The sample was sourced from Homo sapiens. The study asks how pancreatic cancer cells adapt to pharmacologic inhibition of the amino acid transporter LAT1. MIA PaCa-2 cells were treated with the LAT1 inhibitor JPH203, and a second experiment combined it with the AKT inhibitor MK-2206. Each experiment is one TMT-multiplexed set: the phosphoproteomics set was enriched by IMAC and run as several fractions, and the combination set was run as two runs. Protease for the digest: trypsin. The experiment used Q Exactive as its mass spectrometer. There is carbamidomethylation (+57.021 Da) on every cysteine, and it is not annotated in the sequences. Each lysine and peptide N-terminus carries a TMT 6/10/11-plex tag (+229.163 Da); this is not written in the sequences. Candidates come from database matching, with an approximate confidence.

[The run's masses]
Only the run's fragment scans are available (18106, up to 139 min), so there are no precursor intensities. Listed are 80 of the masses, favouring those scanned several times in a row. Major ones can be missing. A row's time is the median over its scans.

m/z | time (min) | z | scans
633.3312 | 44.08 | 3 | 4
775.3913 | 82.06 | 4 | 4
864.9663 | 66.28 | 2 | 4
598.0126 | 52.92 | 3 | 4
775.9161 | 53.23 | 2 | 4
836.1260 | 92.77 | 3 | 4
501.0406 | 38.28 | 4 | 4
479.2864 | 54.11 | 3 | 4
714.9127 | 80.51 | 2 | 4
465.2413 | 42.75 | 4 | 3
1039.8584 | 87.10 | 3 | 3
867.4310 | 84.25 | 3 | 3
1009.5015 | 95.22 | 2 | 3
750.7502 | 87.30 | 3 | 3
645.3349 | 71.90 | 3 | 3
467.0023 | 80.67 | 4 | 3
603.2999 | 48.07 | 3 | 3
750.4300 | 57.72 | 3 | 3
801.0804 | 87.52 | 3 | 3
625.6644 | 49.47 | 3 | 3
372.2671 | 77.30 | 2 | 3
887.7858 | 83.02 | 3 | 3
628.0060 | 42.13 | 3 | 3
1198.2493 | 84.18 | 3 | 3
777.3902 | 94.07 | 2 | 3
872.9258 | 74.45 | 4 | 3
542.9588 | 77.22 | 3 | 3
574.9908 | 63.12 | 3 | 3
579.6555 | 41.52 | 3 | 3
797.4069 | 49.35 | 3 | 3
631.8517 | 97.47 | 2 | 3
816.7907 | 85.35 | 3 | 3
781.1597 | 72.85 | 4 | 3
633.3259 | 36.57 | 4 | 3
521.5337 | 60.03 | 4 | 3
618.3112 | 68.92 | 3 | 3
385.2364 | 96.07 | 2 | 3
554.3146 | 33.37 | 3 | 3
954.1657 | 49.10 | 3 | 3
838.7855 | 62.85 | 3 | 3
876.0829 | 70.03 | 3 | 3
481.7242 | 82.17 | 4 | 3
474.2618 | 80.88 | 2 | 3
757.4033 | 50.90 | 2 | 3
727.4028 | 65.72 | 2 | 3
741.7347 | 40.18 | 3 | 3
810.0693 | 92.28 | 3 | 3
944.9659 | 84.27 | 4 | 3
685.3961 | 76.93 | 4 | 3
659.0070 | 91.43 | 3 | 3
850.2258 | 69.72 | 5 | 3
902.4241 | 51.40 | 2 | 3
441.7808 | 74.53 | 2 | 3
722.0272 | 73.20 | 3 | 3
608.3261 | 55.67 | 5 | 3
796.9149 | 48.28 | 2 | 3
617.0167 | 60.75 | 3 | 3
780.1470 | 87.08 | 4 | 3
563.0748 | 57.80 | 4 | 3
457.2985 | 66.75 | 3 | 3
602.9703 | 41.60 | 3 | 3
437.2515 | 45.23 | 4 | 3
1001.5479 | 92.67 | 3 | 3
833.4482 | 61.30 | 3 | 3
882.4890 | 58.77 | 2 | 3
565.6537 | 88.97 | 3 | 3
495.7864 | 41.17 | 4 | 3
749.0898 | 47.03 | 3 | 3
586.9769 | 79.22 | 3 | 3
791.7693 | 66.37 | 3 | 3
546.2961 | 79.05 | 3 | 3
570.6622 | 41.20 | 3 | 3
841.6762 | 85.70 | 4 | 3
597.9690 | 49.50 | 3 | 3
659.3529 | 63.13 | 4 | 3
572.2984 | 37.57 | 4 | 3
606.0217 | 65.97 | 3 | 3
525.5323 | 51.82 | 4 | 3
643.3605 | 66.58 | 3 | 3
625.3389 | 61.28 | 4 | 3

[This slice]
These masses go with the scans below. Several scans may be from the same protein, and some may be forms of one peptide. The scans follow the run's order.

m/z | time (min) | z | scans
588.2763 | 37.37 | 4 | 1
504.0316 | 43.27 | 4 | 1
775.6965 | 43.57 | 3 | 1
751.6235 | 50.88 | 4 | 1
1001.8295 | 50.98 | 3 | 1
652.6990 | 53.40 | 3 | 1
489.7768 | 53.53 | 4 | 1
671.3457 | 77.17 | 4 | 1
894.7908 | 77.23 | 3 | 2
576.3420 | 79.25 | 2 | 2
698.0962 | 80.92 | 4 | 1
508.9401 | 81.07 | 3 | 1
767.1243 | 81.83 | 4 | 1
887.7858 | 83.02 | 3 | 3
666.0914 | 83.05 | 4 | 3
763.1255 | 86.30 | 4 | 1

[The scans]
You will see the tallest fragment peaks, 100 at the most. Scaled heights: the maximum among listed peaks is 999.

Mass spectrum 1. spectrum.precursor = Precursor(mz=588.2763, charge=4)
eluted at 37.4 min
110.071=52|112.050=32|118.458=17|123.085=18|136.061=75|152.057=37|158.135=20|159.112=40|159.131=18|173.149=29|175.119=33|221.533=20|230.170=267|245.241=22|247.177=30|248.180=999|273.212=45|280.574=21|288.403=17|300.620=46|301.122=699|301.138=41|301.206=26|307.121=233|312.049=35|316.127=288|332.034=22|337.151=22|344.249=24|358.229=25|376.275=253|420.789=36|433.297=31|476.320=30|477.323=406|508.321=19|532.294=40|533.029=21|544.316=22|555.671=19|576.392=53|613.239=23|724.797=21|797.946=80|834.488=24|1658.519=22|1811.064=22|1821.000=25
Putative peptide: none found

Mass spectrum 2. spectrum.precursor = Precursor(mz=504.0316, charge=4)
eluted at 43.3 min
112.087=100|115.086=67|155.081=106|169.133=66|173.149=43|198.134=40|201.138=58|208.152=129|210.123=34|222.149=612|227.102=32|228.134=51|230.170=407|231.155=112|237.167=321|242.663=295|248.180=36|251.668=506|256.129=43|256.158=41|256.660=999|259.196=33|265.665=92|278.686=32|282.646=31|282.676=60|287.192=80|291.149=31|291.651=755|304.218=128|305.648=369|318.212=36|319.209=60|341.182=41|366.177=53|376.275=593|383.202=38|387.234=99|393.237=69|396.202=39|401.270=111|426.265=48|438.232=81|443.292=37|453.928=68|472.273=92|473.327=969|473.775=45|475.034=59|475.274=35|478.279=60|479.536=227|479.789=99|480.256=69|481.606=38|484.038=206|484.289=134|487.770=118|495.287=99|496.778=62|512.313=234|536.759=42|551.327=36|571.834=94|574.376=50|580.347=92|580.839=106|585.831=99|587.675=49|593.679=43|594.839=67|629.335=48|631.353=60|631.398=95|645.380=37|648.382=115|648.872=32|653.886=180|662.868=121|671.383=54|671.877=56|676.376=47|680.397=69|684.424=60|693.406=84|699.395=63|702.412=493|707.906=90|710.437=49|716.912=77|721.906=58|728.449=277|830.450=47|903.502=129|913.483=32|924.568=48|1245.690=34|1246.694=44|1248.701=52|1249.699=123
Putative peptide: GRS[Phospho]PPERPVPGTPK 0.99
Protein: Microtubule cross-linking factor 1 (MTCL1, Q9Y4B5)
What each peak is: 112.087 immonium R-NH3, 155.081 PG internal, 222.149 b2 2+, 227.102 PE internal, 230.170 whole tag, 237.167 y2 2+, 256.129 PGT internal, 256.660 b3-H3PO4 2+, 259.196 a1, 278.686 y3-H2O 2+, 287.192 b1, 305.648 b3 2+, 376.275 y1, 383.202 PER internal, 396.202 b8 3+, 426.265 b2-NH3, 443.292 b2, 473.327 y2, 479.536 precursor-H3PO4 4+, 479.789 precursor-H3PO4 4+ M+1, 480.256 PPER internal, 512.313 b3-H3PO4, 536.759 b7-NH3 2+, 574.376 y3, 631.398 y4, 653.886 y10 2+, 671.383 b11-H3PO4 2+, 676.376 PPERPV internal, 693.406 y11-H2O 2+, 702.412 y11 2+, 710.437 y5-H2O, 721.906 b12-H3PO4 2+, 728.449 y5, 924.568 y7

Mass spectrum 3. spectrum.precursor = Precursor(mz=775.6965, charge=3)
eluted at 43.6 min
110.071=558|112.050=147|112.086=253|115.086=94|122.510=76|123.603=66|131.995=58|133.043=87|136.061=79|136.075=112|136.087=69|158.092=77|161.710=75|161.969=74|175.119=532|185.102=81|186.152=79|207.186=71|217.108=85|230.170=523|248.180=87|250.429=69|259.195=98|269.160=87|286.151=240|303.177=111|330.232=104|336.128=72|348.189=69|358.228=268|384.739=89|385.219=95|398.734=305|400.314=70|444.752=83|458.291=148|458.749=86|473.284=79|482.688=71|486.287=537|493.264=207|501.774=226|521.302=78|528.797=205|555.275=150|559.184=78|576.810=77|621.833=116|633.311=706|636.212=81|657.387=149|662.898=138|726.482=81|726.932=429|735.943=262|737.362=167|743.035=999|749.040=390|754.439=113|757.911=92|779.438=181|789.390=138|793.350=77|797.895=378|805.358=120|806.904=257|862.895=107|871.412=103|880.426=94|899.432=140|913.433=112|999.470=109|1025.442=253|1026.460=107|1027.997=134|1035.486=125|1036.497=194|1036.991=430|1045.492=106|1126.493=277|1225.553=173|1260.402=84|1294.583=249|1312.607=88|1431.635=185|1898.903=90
Putative peptide: GAQPGRHS[Phospho]VTGYGDCAVGAR 0.99
Protein: LIM domain-containing protein ajuba (AJUBA, Q96IF1)
What each peak is: 110.071 immonium H, 112.086 immonium R-NH3, 133.043 immonium C(cam), 136.075 immonium Y, 158.092 y1-NH3, 175.119 y1, 230.170 whole tag, 259.195 a1, 286.151 y3-NH3, 303.177 y3, 330.232 a2, 358.228 b2, 385.219 y4-NH3, 398.734 b6 2+, 458.291 a3, 458.749 b7-NH3 2+, 473.284 y5, 486.287 b3, 501.774 b8-H3PO4 2+, 633.311 y6, 743.035 precursor-H3PO4 3+, 779.438 b6-NH3, 797.895 b14-H3PO4 2+, 805.358 y8, 871.412 y17-H3PO4 2+, 913.433 b16-H3PO4 2+, 1025.442 y10, 1126.493 y11, 1225.553 y12, 1294.583 y13-H3PO4, 1431.635 y14-H3PO4

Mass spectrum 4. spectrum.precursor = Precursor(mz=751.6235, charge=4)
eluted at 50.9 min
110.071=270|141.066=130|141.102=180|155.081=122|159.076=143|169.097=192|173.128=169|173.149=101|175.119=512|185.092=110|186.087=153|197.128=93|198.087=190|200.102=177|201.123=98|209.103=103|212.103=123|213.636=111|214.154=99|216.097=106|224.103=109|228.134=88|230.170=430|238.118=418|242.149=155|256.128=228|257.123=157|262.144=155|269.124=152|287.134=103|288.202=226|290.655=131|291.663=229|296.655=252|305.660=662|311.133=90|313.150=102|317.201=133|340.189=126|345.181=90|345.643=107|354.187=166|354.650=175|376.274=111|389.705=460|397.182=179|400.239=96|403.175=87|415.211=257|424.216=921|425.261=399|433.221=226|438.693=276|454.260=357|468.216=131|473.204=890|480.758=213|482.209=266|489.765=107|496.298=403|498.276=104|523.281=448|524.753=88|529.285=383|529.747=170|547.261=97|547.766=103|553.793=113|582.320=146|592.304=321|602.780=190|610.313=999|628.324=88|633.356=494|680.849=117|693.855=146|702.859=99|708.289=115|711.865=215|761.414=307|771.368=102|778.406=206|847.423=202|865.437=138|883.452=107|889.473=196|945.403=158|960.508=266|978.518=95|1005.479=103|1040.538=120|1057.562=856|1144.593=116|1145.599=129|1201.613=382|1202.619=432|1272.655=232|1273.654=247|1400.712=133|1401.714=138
Putative peptide: SHS[Phospho]SPASLQLGTGAGAAGSPAQQHAHLR 0.80 / SHSS[Phospho]PASLQLGTGAGAAGSPAQQHAHLR 0.15
Same sequence; the site is what is uncertain.
Protein: WW domain-containing transcription regulator protein 1 (WWTR1, Q9GZV5)
What each peak is under the best match: 110.071 immonium H, 141.066 AS-H2O internal, 141.102 PA-CO internal, 159.076 AS internal, 169.097 PA internal, 173.128 SL-CO internal, 175.119 y1, 185.092 SP internal, 186.087 GAG internal, 198.087 GTG-H2O internal, 200.102 AQ internal, 201.123 SL internal, 209.103 HA internal, 214.154 LQ-CO internal, 216.097 GTG internal, 230.170 whole tag, 238.118 SPA-H2O internal, 242.149 LQ internal, 256.128 SPA internal, 257.123 QQ internal, 262.144 b3-H3PO4 2+, 287.134 GTGA internal, 288.202 y2, 305.660 b4-H3PO4 2+, 311.133 b3 2+, 313.150 AGSP internal, 317.201 b1, 345.643 b4-H2O 2+, 354.187 b5-H3PO4 2+, 354.650 b4 2+, 389.705 b6-H3PO4 2+, 403.175 b5 2+, 425.261 y3, 433.221 b7-H3PO4 2+, 438.693 b6 2+, 454.260 b2, 473.204 b7-H2O 2+, 480.758 y8 2+, 482.209 b7 2+, 489.765 b8-H3PO4 2+, 496.298 y4, 523.281 b3-H3PO4, 529.285 y9 2+, 529.747 b8-H2O 2+, 553.793 b9-H3PO4 2+, 592.304 y11-H2O 2+, 602.780 b9 2+, 610.313 b4-H3PO4, 633.356 y5, 708.289 b4, 761.414 y6, 778.406 b6-H3PO4, 865.437 b7-H3PO4, 889.473 y7, 945.403 b7-H2O, 960.508 y8, 978.518 b8-H3PO4, 1040.538 y9-NH3, 1057.562 y9, 1144.593 y10, 1145.599 y10 M+1, 1201.613 y11, 1202.619 y11 M+1, 1272.655 y12, 1273.654 y12 M+1, 1400.712 y14, 1401.714 y14 M+1

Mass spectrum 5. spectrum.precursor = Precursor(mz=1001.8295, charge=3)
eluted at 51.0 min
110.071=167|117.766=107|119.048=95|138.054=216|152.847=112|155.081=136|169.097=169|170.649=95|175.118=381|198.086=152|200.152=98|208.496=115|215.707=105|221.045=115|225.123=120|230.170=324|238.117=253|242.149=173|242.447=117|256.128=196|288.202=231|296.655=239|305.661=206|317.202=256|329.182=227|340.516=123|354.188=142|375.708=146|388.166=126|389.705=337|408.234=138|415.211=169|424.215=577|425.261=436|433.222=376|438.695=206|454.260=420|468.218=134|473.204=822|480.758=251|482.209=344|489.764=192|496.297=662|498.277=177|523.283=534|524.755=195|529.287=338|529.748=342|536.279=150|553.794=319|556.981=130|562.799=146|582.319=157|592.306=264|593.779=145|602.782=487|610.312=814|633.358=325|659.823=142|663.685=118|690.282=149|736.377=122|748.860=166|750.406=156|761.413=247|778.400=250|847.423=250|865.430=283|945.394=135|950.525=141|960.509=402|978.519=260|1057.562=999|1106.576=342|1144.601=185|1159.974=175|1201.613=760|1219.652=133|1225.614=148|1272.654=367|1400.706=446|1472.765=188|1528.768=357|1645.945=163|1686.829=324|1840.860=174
Putative peptide: SHSS[Phospho]PASLQLGTGAGAAGSPAQQHAHLR 0.75 / SHS[Phospho]SPASLQLGTGAGAAGSPAQQHAHLR 0.20
Same sequence; the site is what is uncertain.
Protein: WW domain-containing transcription regulator protein 1 (WWTR1, Q9GZV5)
What each peak is under the best match: 110.071 immonium H, 169.097 PA internal, 175.118 y1, 230.170 whole tag, 238.117 PAS-H2O internal, 242.149 LQ internal, 256.128 PAS internal, 288.202 y2, 305.661 b4-H3PO4 2+, 317.202 b1, 329.182 SLQ internal, 354.188 b5-H3PO4 2+, 389.705 b6-H3PO4 2+, 408.234 y3-NH3, 425.261 y3, 433.222 b7-H3PO4 2+, 438.695 b6 2+, 454.260 b2, 473.204 b7-H2O 2+, 480.758 y8 2+, 482.209 b7 2+, 489.764 b8-H3PO4 2+, 496.297 y4, 523.283 b3-H2O, 529.287 y9 2+, 529.748 b8-H2O 2+, 553.794 b9-H3PO4 2+, 592.306 y11-H2O 2+, 593.779 b9-H2O 2+, 602.782 b9 2+, 610.312 b4-H3PO4, 633.358 y5, 690.282 b4-H2O, 736.377 y15 2+, 761.413 y6, 778.400 b6-H3PO4, 865.430 b7-H3PO4, 945.394 b7-H2O, 960.509 y8, 978.519 b8-H3PO4, 1057.562 y9, 1106.576 b9-H3PO4, 1144.601 y10, 1201.613 y11, 1219.652 b10-H3PO4, 1272.654 y12, 1400.706 y14, 1528.768 y16, 1686.829 y18

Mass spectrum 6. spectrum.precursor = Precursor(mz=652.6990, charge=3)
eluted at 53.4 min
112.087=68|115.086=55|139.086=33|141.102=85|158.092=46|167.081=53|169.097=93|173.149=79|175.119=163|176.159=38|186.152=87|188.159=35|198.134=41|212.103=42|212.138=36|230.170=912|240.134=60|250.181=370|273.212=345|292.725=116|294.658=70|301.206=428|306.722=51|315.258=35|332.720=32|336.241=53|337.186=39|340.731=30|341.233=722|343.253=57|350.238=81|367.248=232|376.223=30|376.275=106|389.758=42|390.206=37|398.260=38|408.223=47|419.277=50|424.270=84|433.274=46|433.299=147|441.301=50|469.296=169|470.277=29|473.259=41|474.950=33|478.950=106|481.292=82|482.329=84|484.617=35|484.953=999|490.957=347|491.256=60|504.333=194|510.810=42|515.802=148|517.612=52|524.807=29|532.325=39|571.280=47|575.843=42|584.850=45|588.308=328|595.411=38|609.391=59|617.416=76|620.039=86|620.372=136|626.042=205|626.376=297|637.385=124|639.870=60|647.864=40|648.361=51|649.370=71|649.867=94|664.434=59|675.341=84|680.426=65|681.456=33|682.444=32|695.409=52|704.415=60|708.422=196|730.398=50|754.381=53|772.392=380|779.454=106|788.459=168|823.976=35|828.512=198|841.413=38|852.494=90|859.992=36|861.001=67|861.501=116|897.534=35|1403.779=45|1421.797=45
Putative peptide: APAPAAPRS[Phospho]PNLAGK 0.99
Protein: Microtubule cross-linking factor 1 (MTCL1, Q9Y4B5)
What each peak is: 112.087 immonium R-NH3, 230.170 whole tag, 240.134 APA internal, 273.212 a1, 301.206 b1, 337.186 PAPA internal, 376.275 y1, 398.260 b2, 408.223 PAPAA internal, 433.299 y2, 441.301 a3, 469.296 b3, 481.292 b8 2+, 504.333 y3, 515.802 b9-H3PO4 2+, 575.843 y9-H3PO4 2+, 609.391 a5, 617.416 y4, 620.039 precursor-H3PO4 3+, 620.372 precursor-H3PO4 3+ M+1, 637.385 b5, 680.426 a6, 695.409 y12-H3PO4 2+, 708.422 b6, 779.454 y14-H3PO4 2+, 828.512 y6, 897.534 y7-H3PO4

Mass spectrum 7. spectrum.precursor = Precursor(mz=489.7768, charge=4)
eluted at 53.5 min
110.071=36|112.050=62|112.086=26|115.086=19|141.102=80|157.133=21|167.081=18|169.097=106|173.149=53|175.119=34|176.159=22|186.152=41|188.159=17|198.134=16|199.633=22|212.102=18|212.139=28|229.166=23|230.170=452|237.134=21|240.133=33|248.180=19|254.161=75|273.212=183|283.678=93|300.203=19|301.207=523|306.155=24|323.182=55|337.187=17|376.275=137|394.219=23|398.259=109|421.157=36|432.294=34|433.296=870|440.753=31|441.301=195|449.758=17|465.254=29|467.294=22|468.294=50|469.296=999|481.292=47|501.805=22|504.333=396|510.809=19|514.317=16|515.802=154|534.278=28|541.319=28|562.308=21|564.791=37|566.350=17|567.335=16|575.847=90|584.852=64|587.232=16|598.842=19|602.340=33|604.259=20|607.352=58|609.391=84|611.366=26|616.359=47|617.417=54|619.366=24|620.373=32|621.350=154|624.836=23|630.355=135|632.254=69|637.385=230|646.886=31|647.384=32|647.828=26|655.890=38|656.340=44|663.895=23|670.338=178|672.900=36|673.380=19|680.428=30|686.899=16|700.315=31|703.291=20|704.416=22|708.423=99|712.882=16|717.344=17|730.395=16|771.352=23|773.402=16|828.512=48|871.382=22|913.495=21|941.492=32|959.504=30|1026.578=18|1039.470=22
The same neutral mass as scan 6, in a different charge state and at about the same time. Shared peaks include scan 6's b5, b6, b8 2+, y1, y2, y3, y4 and y6.
Putative peptide: APAPAAPRS[Phospho]PNLAGK 0.99
Protein: Microtubule cross-linking factor 1 (MTCL1, Q9Y4B5)
What each peak is: 112.086 immonium R-NH3, 141.102 PA-CO internal, 169.097 PA internal, 212.102 PN internal, 230.170 whole tag, 240.133 APA internal, 254.161 PR internal, 273.212 a1, 301.207 b1, 337.187 PAPA internal, 376.275 y1, 398.259 b2, 421.157 PRS[Phospho] internal, 433.296 y2, 441.301 a3, 469.296 b3, 481.292 b8 2+, 504.333 y3, 515.802 b9-H3PO4 2+, 564.791 b9 2+, 566.350 b4, 575.847 y9-H3PO4 2+, 609.391 a5, 611.366 y10-H3PO4 2+, 617.417 y4, 621.350 b11-H3PO4 2+, 624.836 y9 2+, 632.254 PRS[Phospho]PN internal, 637.385 b5, 646.886 y11-H3PO4 2+, 647.384 y11-H3PO4 2+ M+1, 670.338 b11 2+, 680.428 a6, 708.423 b6, 828.512 y6

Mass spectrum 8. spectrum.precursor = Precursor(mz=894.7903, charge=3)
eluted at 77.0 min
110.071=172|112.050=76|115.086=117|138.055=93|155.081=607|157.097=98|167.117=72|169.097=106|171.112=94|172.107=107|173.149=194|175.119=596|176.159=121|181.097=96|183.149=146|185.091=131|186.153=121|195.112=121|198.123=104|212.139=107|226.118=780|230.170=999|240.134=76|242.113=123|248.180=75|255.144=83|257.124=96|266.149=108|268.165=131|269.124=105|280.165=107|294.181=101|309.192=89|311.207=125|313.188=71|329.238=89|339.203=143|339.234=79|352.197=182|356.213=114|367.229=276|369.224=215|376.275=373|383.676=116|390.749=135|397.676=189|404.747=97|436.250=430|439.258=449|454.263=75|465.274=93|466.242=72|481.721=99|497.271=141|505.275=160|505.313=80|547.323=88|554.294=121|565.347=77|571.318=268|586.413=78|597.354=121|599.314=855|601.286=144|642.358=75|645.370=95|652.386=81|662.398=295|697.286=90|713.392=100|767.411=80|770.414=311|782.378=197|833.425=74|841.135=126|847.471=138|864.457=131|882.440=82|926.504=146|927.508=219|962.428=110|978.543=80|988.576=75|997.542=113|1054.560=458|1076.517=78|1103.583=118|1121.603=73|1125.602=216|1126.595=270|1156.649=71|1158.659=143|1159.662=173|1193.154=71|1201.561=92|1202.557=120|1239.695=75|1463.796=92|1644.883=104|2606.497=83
Putative peptide: HS[Phospho]YPPALGSPGALAGAGVGAAGPLER 0.98
Protein: LIM domain-containing protein ajuba (AJUBA, Q96IF1)
What each peak is: 110.071 immonium H, 175.119 y1, 226.118 PGA internal, 230.170 whole tag, 242.113 GSP internal, 257.124 AGAG internal, 266.149 PPA internal, 268.165 GPL internal, 313.188 GALA internal, 339.203 PALG internal, 339.234 a1, 367.229 b1, 397.676 b4 2+, 436.250 b2-H3PO4, 481.721 b6 2+, 497.271 y4-NH3, 554.294 y5-NH3, 571.318 y5, 599.314 b3-H3PO4, 601.286 b9-H2O 2+, 642.358 y6, 697.286 b3, 713.392 y7, 767.411 y18-NH3 2+, 770.414 y8, 864.457 b6-H3PO4, 926.504 y10, 962.428 b6, 997.542 y11, 1054.560 y12, 1121.603 b9-H3PO4, 1125.602 y13, 1201.561 b9-H2O, 1202.557 b9-H2O M+1, 1463.796 y17

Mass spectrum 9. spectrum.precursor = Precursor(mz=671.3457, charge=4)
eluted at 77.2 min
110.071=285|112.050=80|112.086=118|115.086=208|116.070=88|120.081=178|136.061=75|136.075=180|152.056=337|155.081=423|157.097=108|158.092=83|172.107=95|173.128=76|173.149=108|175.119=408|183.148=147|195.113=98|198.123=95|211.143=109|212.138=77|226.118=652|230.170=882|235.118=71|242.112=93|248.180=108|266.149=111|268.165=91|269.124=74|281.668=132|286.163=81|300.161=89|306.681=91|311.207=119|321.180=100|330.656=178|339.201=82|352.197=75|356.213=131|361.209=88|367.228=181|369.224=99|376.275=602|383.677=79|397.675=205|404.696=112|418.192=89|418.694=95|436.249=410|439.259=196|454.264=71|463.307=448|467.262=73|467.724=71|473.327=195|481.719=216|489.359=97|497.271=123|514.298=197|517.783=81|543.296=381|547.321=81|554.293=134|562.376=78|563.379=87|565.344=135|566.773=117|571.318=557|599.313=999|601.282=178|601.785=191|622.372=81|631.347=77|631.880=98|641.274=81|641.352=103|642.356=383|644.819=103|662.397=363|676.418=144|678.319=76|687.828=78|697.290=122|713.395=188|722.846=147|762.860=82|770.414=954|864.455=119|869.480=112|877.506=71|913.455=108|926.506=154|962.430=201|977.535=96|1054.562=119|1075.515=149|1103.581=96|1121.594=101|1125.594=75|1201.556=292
The same neutral mass as scan 8, in a different charge state and at about the same time. Recurring here: scan 8's y1, y5, y6, y7, y8, y10, y12 and y13.
Putative peptide: HS[Phospho]YPPALGSPGALAGAGVGAAGPLER 0.99
Protein: LIM domain-containing protein ajuba (AJUBA, Q96IF1)
What each peak is: 110.071 immonium H, 112.086 immonium R-NH3, 136.075 immonium Y, 155.081 PG internal, 157.097 GV internal, 158.092 y1-NH3, 175.119 y1, 183.148 PL-CO internal, 195.113 PP internal, 211.143 PL internal, 226.118 PGA internal, 230.170 whole tag, 242.112 GSP internal, 266.149 PPA internal, 268.165 GPL internal, 286.163 y5 2+, 300.161 b3-H3PO4 2+, 339.201 PALG internal, 367.228 b1, 397.675 b4 2+, 436.249 b2-H3PO4, 467.262 PGALAG internal, 481.719 b6 2+, 497.271 y4-NH3, 514.298 y4, 517.783 b8-H3PO4 2+, 554.293 y5-NH3, 566.773 b8 2+, 571.318 y5, 599.313 b3-H3PO4, 601.282 b9-H2O 2+, 601.785 b9-H2O 2+ M+1, 642.356 y6, 678.319 b11-H2O 2+, 697.290 b3, 713.395 y7, 722.846 b12 2+, 770.414 y8, 864.455 b6-H3PO4, 869.480 y9, 926.506 y10, 962.430 b6, 977.535 b7-H3PO4, 1054.562 y12, 1075.515 b7, 1121.594 b9-H3PO4, 1125.594 y13, 1201.556 b9-H2O

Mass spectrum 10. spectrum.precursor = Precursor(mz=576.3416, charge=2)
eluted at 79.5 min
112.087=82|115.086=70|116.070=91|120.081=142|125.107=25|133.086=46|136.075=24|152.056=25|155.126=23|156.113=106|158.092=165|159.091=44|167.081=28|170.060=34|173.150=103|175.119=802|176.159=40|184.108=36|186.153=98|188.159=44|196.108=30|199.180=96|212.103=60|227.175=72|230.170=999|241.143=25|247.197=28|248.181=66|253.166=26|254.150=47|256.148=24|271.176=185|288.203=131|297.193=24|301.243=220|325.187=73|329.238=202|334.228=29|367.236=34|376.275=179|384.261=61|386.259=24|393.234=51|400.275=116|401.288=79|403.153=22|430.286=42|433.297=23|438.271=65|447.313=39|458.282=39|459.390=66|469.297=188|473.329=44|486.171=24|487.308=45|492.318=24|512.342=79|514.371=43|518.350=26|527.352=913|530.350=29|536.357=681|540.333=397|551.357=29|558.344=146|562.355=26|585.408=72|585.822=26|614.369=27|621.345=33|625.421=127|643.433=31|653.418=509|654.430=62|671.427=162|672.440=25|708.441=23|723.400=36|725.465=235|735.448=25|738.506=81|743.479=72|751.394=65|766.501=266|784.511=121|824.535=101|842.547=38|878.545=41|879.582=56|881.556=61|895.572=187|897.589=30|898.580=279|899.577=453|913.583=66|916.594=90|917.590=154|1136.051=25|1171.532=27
Putative peptide: LGS[Phospho]ALLIR 0.99
Protein: Collagen alpha-1(XIX) chain (COL19A1, Q14993)
What each peak is: 112.087 immonium R-NH3, 158.092 y1-NH3, 175.119 y1, 230.170 whole tag, 271.176 y2-NH3, 288.203 y2, 384.261 y3-NH3, 400.275 b2, 401.288 y3, 469.297 b3-H3PO4, 514.371 y4, 527.352 precursor-H3PO4 2+, 540.333 b4-H3PO4, 585.408 y5, 653.418 b5-H3PO4, 654.430 y6-H3PO4, 723.400 a5, 751.394 b5, 766.501 b6-H3PO4, 879.582 b7-H3PO4

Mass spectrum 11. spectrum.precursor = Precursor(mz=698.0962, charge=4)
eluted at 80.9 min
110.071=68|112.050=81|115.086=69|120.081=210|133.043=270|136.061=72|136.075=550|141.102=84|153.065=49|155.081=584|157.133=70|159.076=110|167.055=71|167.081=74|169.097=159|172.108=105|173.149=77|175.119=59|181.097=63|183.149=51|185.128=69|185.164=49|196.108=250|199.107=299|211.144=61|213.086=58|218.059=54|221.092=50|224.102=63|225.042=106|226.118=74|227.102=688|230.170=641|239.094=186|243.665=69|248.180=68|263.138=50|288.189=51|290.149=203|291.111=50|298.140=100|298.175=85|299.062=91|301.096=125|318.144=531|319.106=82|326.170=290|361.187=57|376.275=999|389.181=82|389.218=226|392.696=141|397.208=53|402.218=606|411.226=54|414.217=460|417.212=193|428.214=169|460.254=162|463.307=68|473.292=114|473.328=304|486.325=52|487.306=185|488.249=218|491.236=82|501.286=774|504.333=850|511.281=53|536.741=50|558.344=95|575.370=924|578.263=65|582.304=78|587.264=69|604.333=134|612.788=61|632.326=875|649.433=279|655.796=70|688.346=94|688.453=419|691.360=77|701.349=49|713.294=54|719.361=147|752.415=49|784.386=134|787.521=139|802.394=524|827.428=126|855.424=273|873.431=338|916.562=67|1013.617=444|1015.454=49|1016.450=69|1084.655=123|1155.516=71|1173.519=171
Putative peptide: GDVMSTACGT[Phospho]PGYVAPEVLAQK 0.50 / GDVMST[Phospho]ACGTPGYVAPEVLAQK 0.40 / GDVMSTACGTPGY[Phospho]VAPEVLAQK 0.05
Same sequence; the site is what is uncertain.
Protein: Calcium/calmodulin-dependent protein kinase type 1D (CAMK1D, Q8IU85)
What each peak is under the best match: 133.043 immonium C(cam), 136.075 immonium Y, 141.102 AP-CO internal, 155.081 PG internal, 157.133 LA-CO internal, 169.097 AP internal, 185.128 LA internal, 199.107 PE-CO internal, 218.059 CG internal, 221.092 GY internal, 227.102 PE internal, 230.170 whole tag, 263.138 YV internal, 288.189 y3 2+, 298.140 APE internal, 318.144 PGY internal, 326.170 PEV internal, 376.275 y1, 397.208 VAPE internal, 402.218 b2, 417.212 PGYV internal, 473.292 a3, 486.325 y2-H2O, 487.306 y2-NH3, 488.249 PGYVA internal, 501.286 b3, 504.333 y2, 558.344 y3-NH3, 575.370 y3, 604.333 a4, 632.326 b4, 688.453 y4, 691.360 a5, 701.349 b5-H2O, 719.361 b5, 787.521 y5, 802.394 b6-H2O, 873.431 b7-H2O, 916.562 y6, 1013.617 y7, 1084.655 y8

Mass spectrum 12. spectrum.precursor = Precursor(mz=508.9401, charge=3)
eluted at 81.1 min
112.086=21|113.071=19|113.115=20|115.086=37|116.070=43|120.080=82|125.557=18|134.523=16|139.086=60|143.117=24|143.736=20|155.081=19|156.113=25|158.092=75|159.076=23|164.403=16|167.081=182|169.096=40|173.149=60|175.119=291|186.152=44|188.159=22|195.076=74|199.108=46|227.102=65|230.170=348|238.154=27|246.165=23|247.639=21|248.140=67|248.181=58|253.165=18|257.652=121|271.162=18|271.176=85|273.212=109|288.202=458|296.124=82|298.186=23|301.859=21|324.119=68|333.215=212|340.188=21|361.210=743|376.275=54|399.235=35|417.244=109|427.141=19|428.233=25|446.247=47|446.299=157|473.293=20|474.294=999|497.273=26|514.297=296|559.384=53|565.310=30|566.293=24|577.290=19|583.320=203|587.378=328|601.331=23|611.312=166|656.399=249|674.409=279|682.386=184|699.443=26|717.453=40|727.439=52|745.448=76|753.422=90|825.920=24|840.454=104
Putative peptide: MLISAVS[Phospho]PEIR 0.99
Protein: Transcription factor E2F8 (E2F8, A0AVK6)
What each peak is: 112.086 immonium R-NH3, 158.092 y1-NH3, 159.076 SA internal, 175.119 y1, 199.108 PE-CO internal, 227.102 PE internal, 230.170 whole tag, 257.652 y4 2+, 271.176 y2-NH3, 288.202 y2, 333.215 a1, 340.188 PEI internal, 361.210 b1, 399.235 y3-H2O, 417.244 y3, 446.299 a2, 474.294 b2, 497.273 y4-NH3, 514.297 y4, 559.384 a3, 583.320 y5-H3PO4, 587.378 b3, 656.399 b4-H2O, 674.409 b4, 682.386 y6-H3PO4, 717.453 a5, 727.439 b5-H2O, 745.448 b5, 753.422 y7-H3PO4, 840.454 y8-H3PO4

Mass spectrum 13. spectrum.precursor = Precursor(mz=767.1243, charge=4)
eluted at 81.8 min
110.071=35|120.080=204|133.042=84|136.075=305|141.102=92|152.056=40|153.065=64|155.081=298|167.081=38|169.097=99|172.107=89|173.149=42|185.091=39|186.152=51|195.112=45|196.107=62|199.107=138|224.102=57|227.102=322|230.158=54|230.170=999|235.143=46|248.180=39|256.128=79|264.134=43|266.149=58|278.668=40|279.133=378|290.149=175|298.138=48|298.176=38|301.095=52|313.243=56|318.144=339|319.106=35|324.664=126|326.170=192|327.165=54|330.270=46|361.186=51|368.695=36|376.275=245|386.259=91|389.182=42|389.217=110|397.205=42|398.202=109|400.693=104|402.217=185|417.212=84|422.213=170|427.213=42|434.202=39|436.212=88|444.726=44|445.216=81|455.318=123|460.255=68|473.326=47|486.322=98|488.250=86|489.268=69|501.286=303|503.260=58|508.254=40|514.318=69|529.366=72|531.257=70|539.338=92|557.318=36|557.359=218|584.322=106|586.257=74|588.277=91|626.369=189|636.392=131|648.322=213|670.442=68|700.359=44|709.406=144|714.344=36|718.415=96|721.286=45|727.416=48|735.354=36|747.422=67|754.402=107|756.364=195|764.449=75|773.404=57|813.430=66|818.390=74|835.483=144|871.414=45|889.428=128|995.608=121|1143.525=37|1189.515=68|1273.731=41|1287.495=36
Putative peptide: GDVM[Oxidation]ST[Phospho]ACGTPGYVAPEVLAQKPY 0.70 / GDVM[Oxidation]S[Phospho]TACGTPGYVAPEVLAQKPY 0.10 / GDVM[Oxidation]STACGT[Phospho]PGYVAPEVLAQKPY 0.05 / something else 0.15
Same sequence; the site is what is uncertain.
Protein: Calcium/calmodulin-dependent protein kinase type 1D (CAMK1D, Q8IU85)
What each peak is under the best match: 133.042 immonium C(cam), 136.075 immonium Y, 230.170 whole tag, 279.133 y2, 402.217 b2, 501.286 b3, 584.322 b4-CH4SO, 636.392 y3, 648.322 b4, 735.354 b5, 747.422 y4-NH3, 764.449 y4, 818.390 b6-H3PO4, 835.483 y5, 889.428 b7-H3PO4, 1273.731 y9, 1287.495 b10-H2O

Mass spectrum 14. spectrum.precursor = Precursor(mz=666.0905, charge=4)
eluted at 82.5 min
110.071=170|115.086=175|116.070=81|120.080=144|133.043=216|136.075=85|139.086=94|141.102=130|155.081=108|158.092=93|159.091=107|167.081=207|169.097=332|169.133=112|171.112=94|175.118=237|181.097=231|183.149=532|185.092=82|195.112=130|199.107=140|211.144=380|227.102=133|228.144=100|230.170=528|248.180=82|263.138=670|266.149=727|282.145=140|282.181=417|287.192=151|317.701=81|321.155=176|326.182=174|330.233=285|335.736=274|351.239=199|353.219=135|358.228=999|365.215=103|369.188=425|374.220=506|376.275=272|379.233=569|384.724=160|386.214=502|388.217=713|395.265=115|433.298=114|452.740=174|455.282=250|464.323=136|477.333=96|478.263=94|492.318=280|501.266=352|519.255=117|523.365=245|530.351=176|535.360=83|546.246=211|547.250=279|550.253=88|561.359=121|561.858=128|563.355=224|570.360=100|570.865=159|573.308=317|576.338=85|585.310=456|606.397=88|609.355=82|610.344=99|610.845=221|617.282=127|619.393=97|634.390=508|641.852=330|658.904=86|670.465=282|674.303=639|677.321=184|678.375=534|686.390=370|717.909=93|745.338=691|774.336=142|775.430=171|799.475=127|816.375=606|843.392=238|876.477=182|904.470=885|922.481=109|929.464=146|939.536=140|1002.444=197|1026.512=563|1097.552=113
Putative peptide: GAPPGS[Phospho]PEPPALLAAPLAAGACPGGR 0.99
Protein: Microtubule cross-linking factor 1 (MTCL1, Q9Y4B5)
What each peak is: 133.043 immonium C(cam), 158.092 y1-NH3, 175.118 y1, 230.170 whole tag, 266.149 APP internal, 282.181 PAL internal, 287.192 b1, 330.233 a2, 353.219 LAAP internal, 358.228 b2, 369.188 y4-NH3, 379.233 PPAL internal, 386.214 y4, 395.265 PALL internal, 455.282 b3, 492.318 PPALL internal, 546.246 y5, 563.355 PPALLA internal, 609.355 b5, 617.282 y6, 674.303 y7, 678.375 b6-H3PO4, 745.338 y8, 775.430 b7-H3PO4, 816.375 y9, 904.470 b8-H3PO4, 929.464 y10, 1002.444 b8, 1026.512 y11, 1097.552 y12

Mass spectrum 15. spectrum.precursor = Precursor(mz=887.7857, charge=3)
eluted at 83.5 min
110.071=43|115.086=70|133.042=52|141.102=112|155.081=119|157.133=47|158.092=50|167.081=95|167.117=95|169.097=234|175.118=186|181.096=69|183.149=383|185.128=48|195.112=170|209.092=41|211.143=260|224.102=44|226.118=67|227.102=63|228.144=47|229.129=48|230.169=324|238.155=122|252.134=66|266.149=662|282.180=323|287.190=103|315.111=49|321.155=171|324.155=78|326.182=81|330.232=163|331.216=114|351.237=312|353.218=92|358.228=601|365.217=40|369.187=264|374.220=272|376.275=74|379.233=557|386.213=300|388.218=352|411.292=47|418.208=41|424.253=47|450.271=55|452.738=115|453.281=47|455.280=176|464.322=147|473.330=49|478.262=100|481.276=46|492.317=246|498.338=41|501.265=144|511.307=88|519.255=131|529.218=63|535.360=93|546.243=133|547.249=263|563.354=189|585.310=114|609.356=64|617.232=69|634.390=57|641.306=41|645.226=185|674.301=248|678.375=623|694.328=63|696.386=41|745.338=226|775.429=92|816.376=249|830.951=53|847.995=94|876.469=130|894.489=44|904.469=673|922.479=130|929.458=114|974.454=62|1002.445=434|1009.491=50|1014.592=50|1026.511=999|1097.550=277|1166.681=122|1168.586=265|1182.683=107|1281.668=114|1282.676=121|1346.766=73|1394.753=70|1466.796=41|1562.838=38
Same neutral mass as scan 14, in a different charge state. Recurring here: scan 14's y4, y5, y7, y8, y9, y10, y11 and y12.
Putative peptide: GAPPGS[Phospho]PEPPALLAAPLAAGACPGGR 0.99
Protein: Microtubule cross-linking factor 1 (MTCL1, Q9Y4B5)
What each peak is: 133.042 immonium C(cam), 141.102 AP-CO internal, 155.081 PG internal, 157.133 AL-CO internal, 158.092 y1-NH3, 167.117 PP-CO internal, 169.097 AP internal, 175.118 y1, 183.149 PL-CO internal, 185.128 AL internal, 195.112 PP internal, 209.092 PE-H2O internal, 211.143 PL internal, 227.102 PE internal, 230.169 whole tag, 252.134 PPG internal, 266.149 APP internal, 282.180 PAL internal, 287.190 b1, 315.111 CPG internal, 324.155 PEP internal, 330.232 a2, 353.218 LAAP internal, 358.228 b2, 369.187 y4-NH3, 379.233 PPAL internal, 386.213 y4, 455.280 b3, 481.276 PLAAGA internal, 492.317 PPALL internal, 529.218 y5-NH3, 546.243 y5, 563.354 PPALLA internal, 609.356 b5, 645.226 PPGS[Phospho]PE internal, 674.301 y7, 678.375 b6-H3PO4, 745.338 y8, 775.429 b7-H3PO4, 816.376 y9, 904.469 b8-H3PO4, 929.458 y10, 974.454 a8, 1002.445 b8, 1009.491 y11-NH3, 1026.511 y11, 1097.550 y12, 1168.586 y13, 1281.668 y14, 1282.676 y14 M+1, 1394.753 y15, 1562.838 y17

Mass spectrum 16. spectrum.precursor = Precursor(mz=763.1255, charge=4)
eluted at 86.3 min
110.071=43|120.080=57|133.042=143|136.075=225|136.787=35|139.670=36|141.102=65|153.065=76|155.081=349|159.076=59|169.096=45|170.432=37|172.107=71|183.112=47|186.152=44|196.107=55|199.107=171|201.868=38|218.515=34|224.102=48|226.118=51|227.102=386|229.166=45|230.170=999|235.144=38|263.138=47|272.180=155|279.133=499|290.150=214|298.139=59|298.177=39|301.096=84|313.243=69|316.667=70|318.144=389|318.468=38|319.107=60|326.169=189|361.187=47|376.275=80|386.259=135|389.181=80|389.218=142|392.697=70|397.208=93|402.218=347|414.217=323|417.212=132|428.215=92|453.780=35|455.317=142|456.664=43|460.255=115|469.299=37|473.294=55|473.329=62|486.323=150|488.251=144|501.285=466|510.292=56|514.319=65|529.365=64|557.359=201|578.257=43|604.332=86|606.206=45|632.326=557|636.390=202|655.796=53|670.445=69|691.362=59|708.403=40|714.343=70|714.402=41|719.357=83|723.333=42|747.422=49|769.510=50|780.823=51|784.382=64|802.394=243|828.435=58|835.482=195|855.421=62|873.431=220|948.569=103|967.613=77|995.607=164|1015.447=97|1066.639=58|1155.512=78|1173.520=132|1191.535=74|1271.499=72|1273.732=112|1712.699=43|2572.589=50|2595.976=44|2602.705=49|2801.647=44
Putative peptide: GDVMST[Phospho]ACGTPGYVAPEVLAQKPY 0.65 / GDVMSTACGTPGY[Phospho]VAPEVLAQKPY 0.15 / GDVMSTACGT[Phospho]PGYVAPEVLAQKPY 0.10
Same sequence; the site is what is uncertain.
Protein: Calcium/calmodulin-dependent protein kinase type 1D (CAMK1D, Q8IU85)
What each peak is under the best match: 133.042 immonium C(cam), 136.075 immonium Y, 230.170 whole tag, 279.133 y2, 298.139 APE internal, 301.096 CGT-H2O internal, 318.144 PGY internal, 319.107 CGT internal, 326.169 PEV internal, 397.208 VAPE internal, 402.218 b2, 417.212 PGYV internal, 473.294 a3, 488.251 PGYVA internal, 501.285 b3, 510.292 PEVLA internal, 557.359 AQK internal, 604.332 a4, 632.326 b4, 636.390 y3, 670.445 LAQK internal, 691.362 a5, 719.357 b5, 747.422 y4-NH3, 802.394 b6-H3PO4, 835.482 y5, 873.431 b7-H3PO4, 948.569 y6, 1191.535 b10-H3PO4, 1271.499 b10-H2O, 1273.732 y9

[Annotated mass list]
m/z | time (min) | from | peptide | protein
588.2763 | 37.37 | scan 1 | unknown | -
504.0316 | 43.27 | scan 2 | GRS[Phospho]PPERPVPGTPK | MTCL1
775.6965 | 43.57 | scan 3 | GAQPGRHS[Phospho]VTGYGDCAVGAR | AJUBA
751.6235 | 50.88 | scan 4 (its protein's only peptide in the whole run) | SHS[Phospho]SPASLQLGTGAGAAGSPAQQHAHLR (site uncertain) | WWTR1 (rests on one peptide)
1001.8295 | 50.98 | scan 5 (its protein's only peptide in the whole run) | SHSS[Phospho]PASLQLGTGAGAAGSPAQQHAHLR (site uncertain) | WWTR1 (rests on one peptide)
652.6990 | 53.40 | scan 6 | APAPAAPRS[Phospho]PNLAGK | MTCL1
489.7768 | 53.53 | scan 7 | APAPAAPRS[Phospho]PNLAGK | MTCL1
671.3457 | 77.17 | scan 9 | HS[Phospho]YPPALGSPGALAGAGVGAAGPLER | AJUBA
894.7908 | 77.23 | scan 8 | HS[Phospho]YPPALGSPGALAGAGVGAAGPLER | AJUBA
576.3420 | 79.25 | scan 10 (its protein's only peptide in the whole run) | LGS[Phospho]ALLIR | COL19A1 (rests on one peptide)
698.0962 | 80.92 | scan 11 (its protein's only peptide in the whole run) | GDVMSTACGT[Phospho]PGYVAPEVLAQK (site uncertain) | CAMK1D (rests on one peptide)
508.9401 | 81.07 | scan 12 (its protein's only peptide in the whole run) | MLISAVS[Phospho]PEIR | E2F8 (rests on one peptide)
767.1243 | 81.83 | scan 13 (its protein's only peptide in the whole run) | GDVM[Oxidation]ST[Phospho]ACGTPGYVAPEVLAQKPY (site uncertain) | CAMK1D (rests on one peptide)
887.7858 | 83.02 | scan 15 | GAPPGS[Phospho]PEPPALLAAPLAAGACPGGR | MTCL1
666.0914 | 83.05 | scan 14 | GAPPGS[Phospho]PEPPALLAAPLAAGACPGGR | MTCL1
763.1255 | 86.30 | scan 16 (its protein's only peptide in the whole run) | GDVMST[Phospho]ACGTPGYVAPEVLAQKPY (site uncertain) | CAMK1D (rests on one peptide)

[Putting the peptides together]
- Scans 2, 6, 7, 14 and 15: 3 peptides of Microtubule cross-linking factor 1 (MTCL1, Q9Y4B5). These scans cover residues 69-83, 258-283 and 304-317 of its 1905 residues.
- Scans 3, 8 and 9: 2 peptides of LIM domain-containing protein ajuba (AJUBA, Q96IF1). These scans cover residues 229-254 and 256-275 of its 538 residues.
- Scans 11, 13 and 16: 2 peptides of Calcium/calmodulin-dependent protein kinase type 1D (CAMK1D, Q8IU85). These scans cover residues 175-198 of its 385 residues.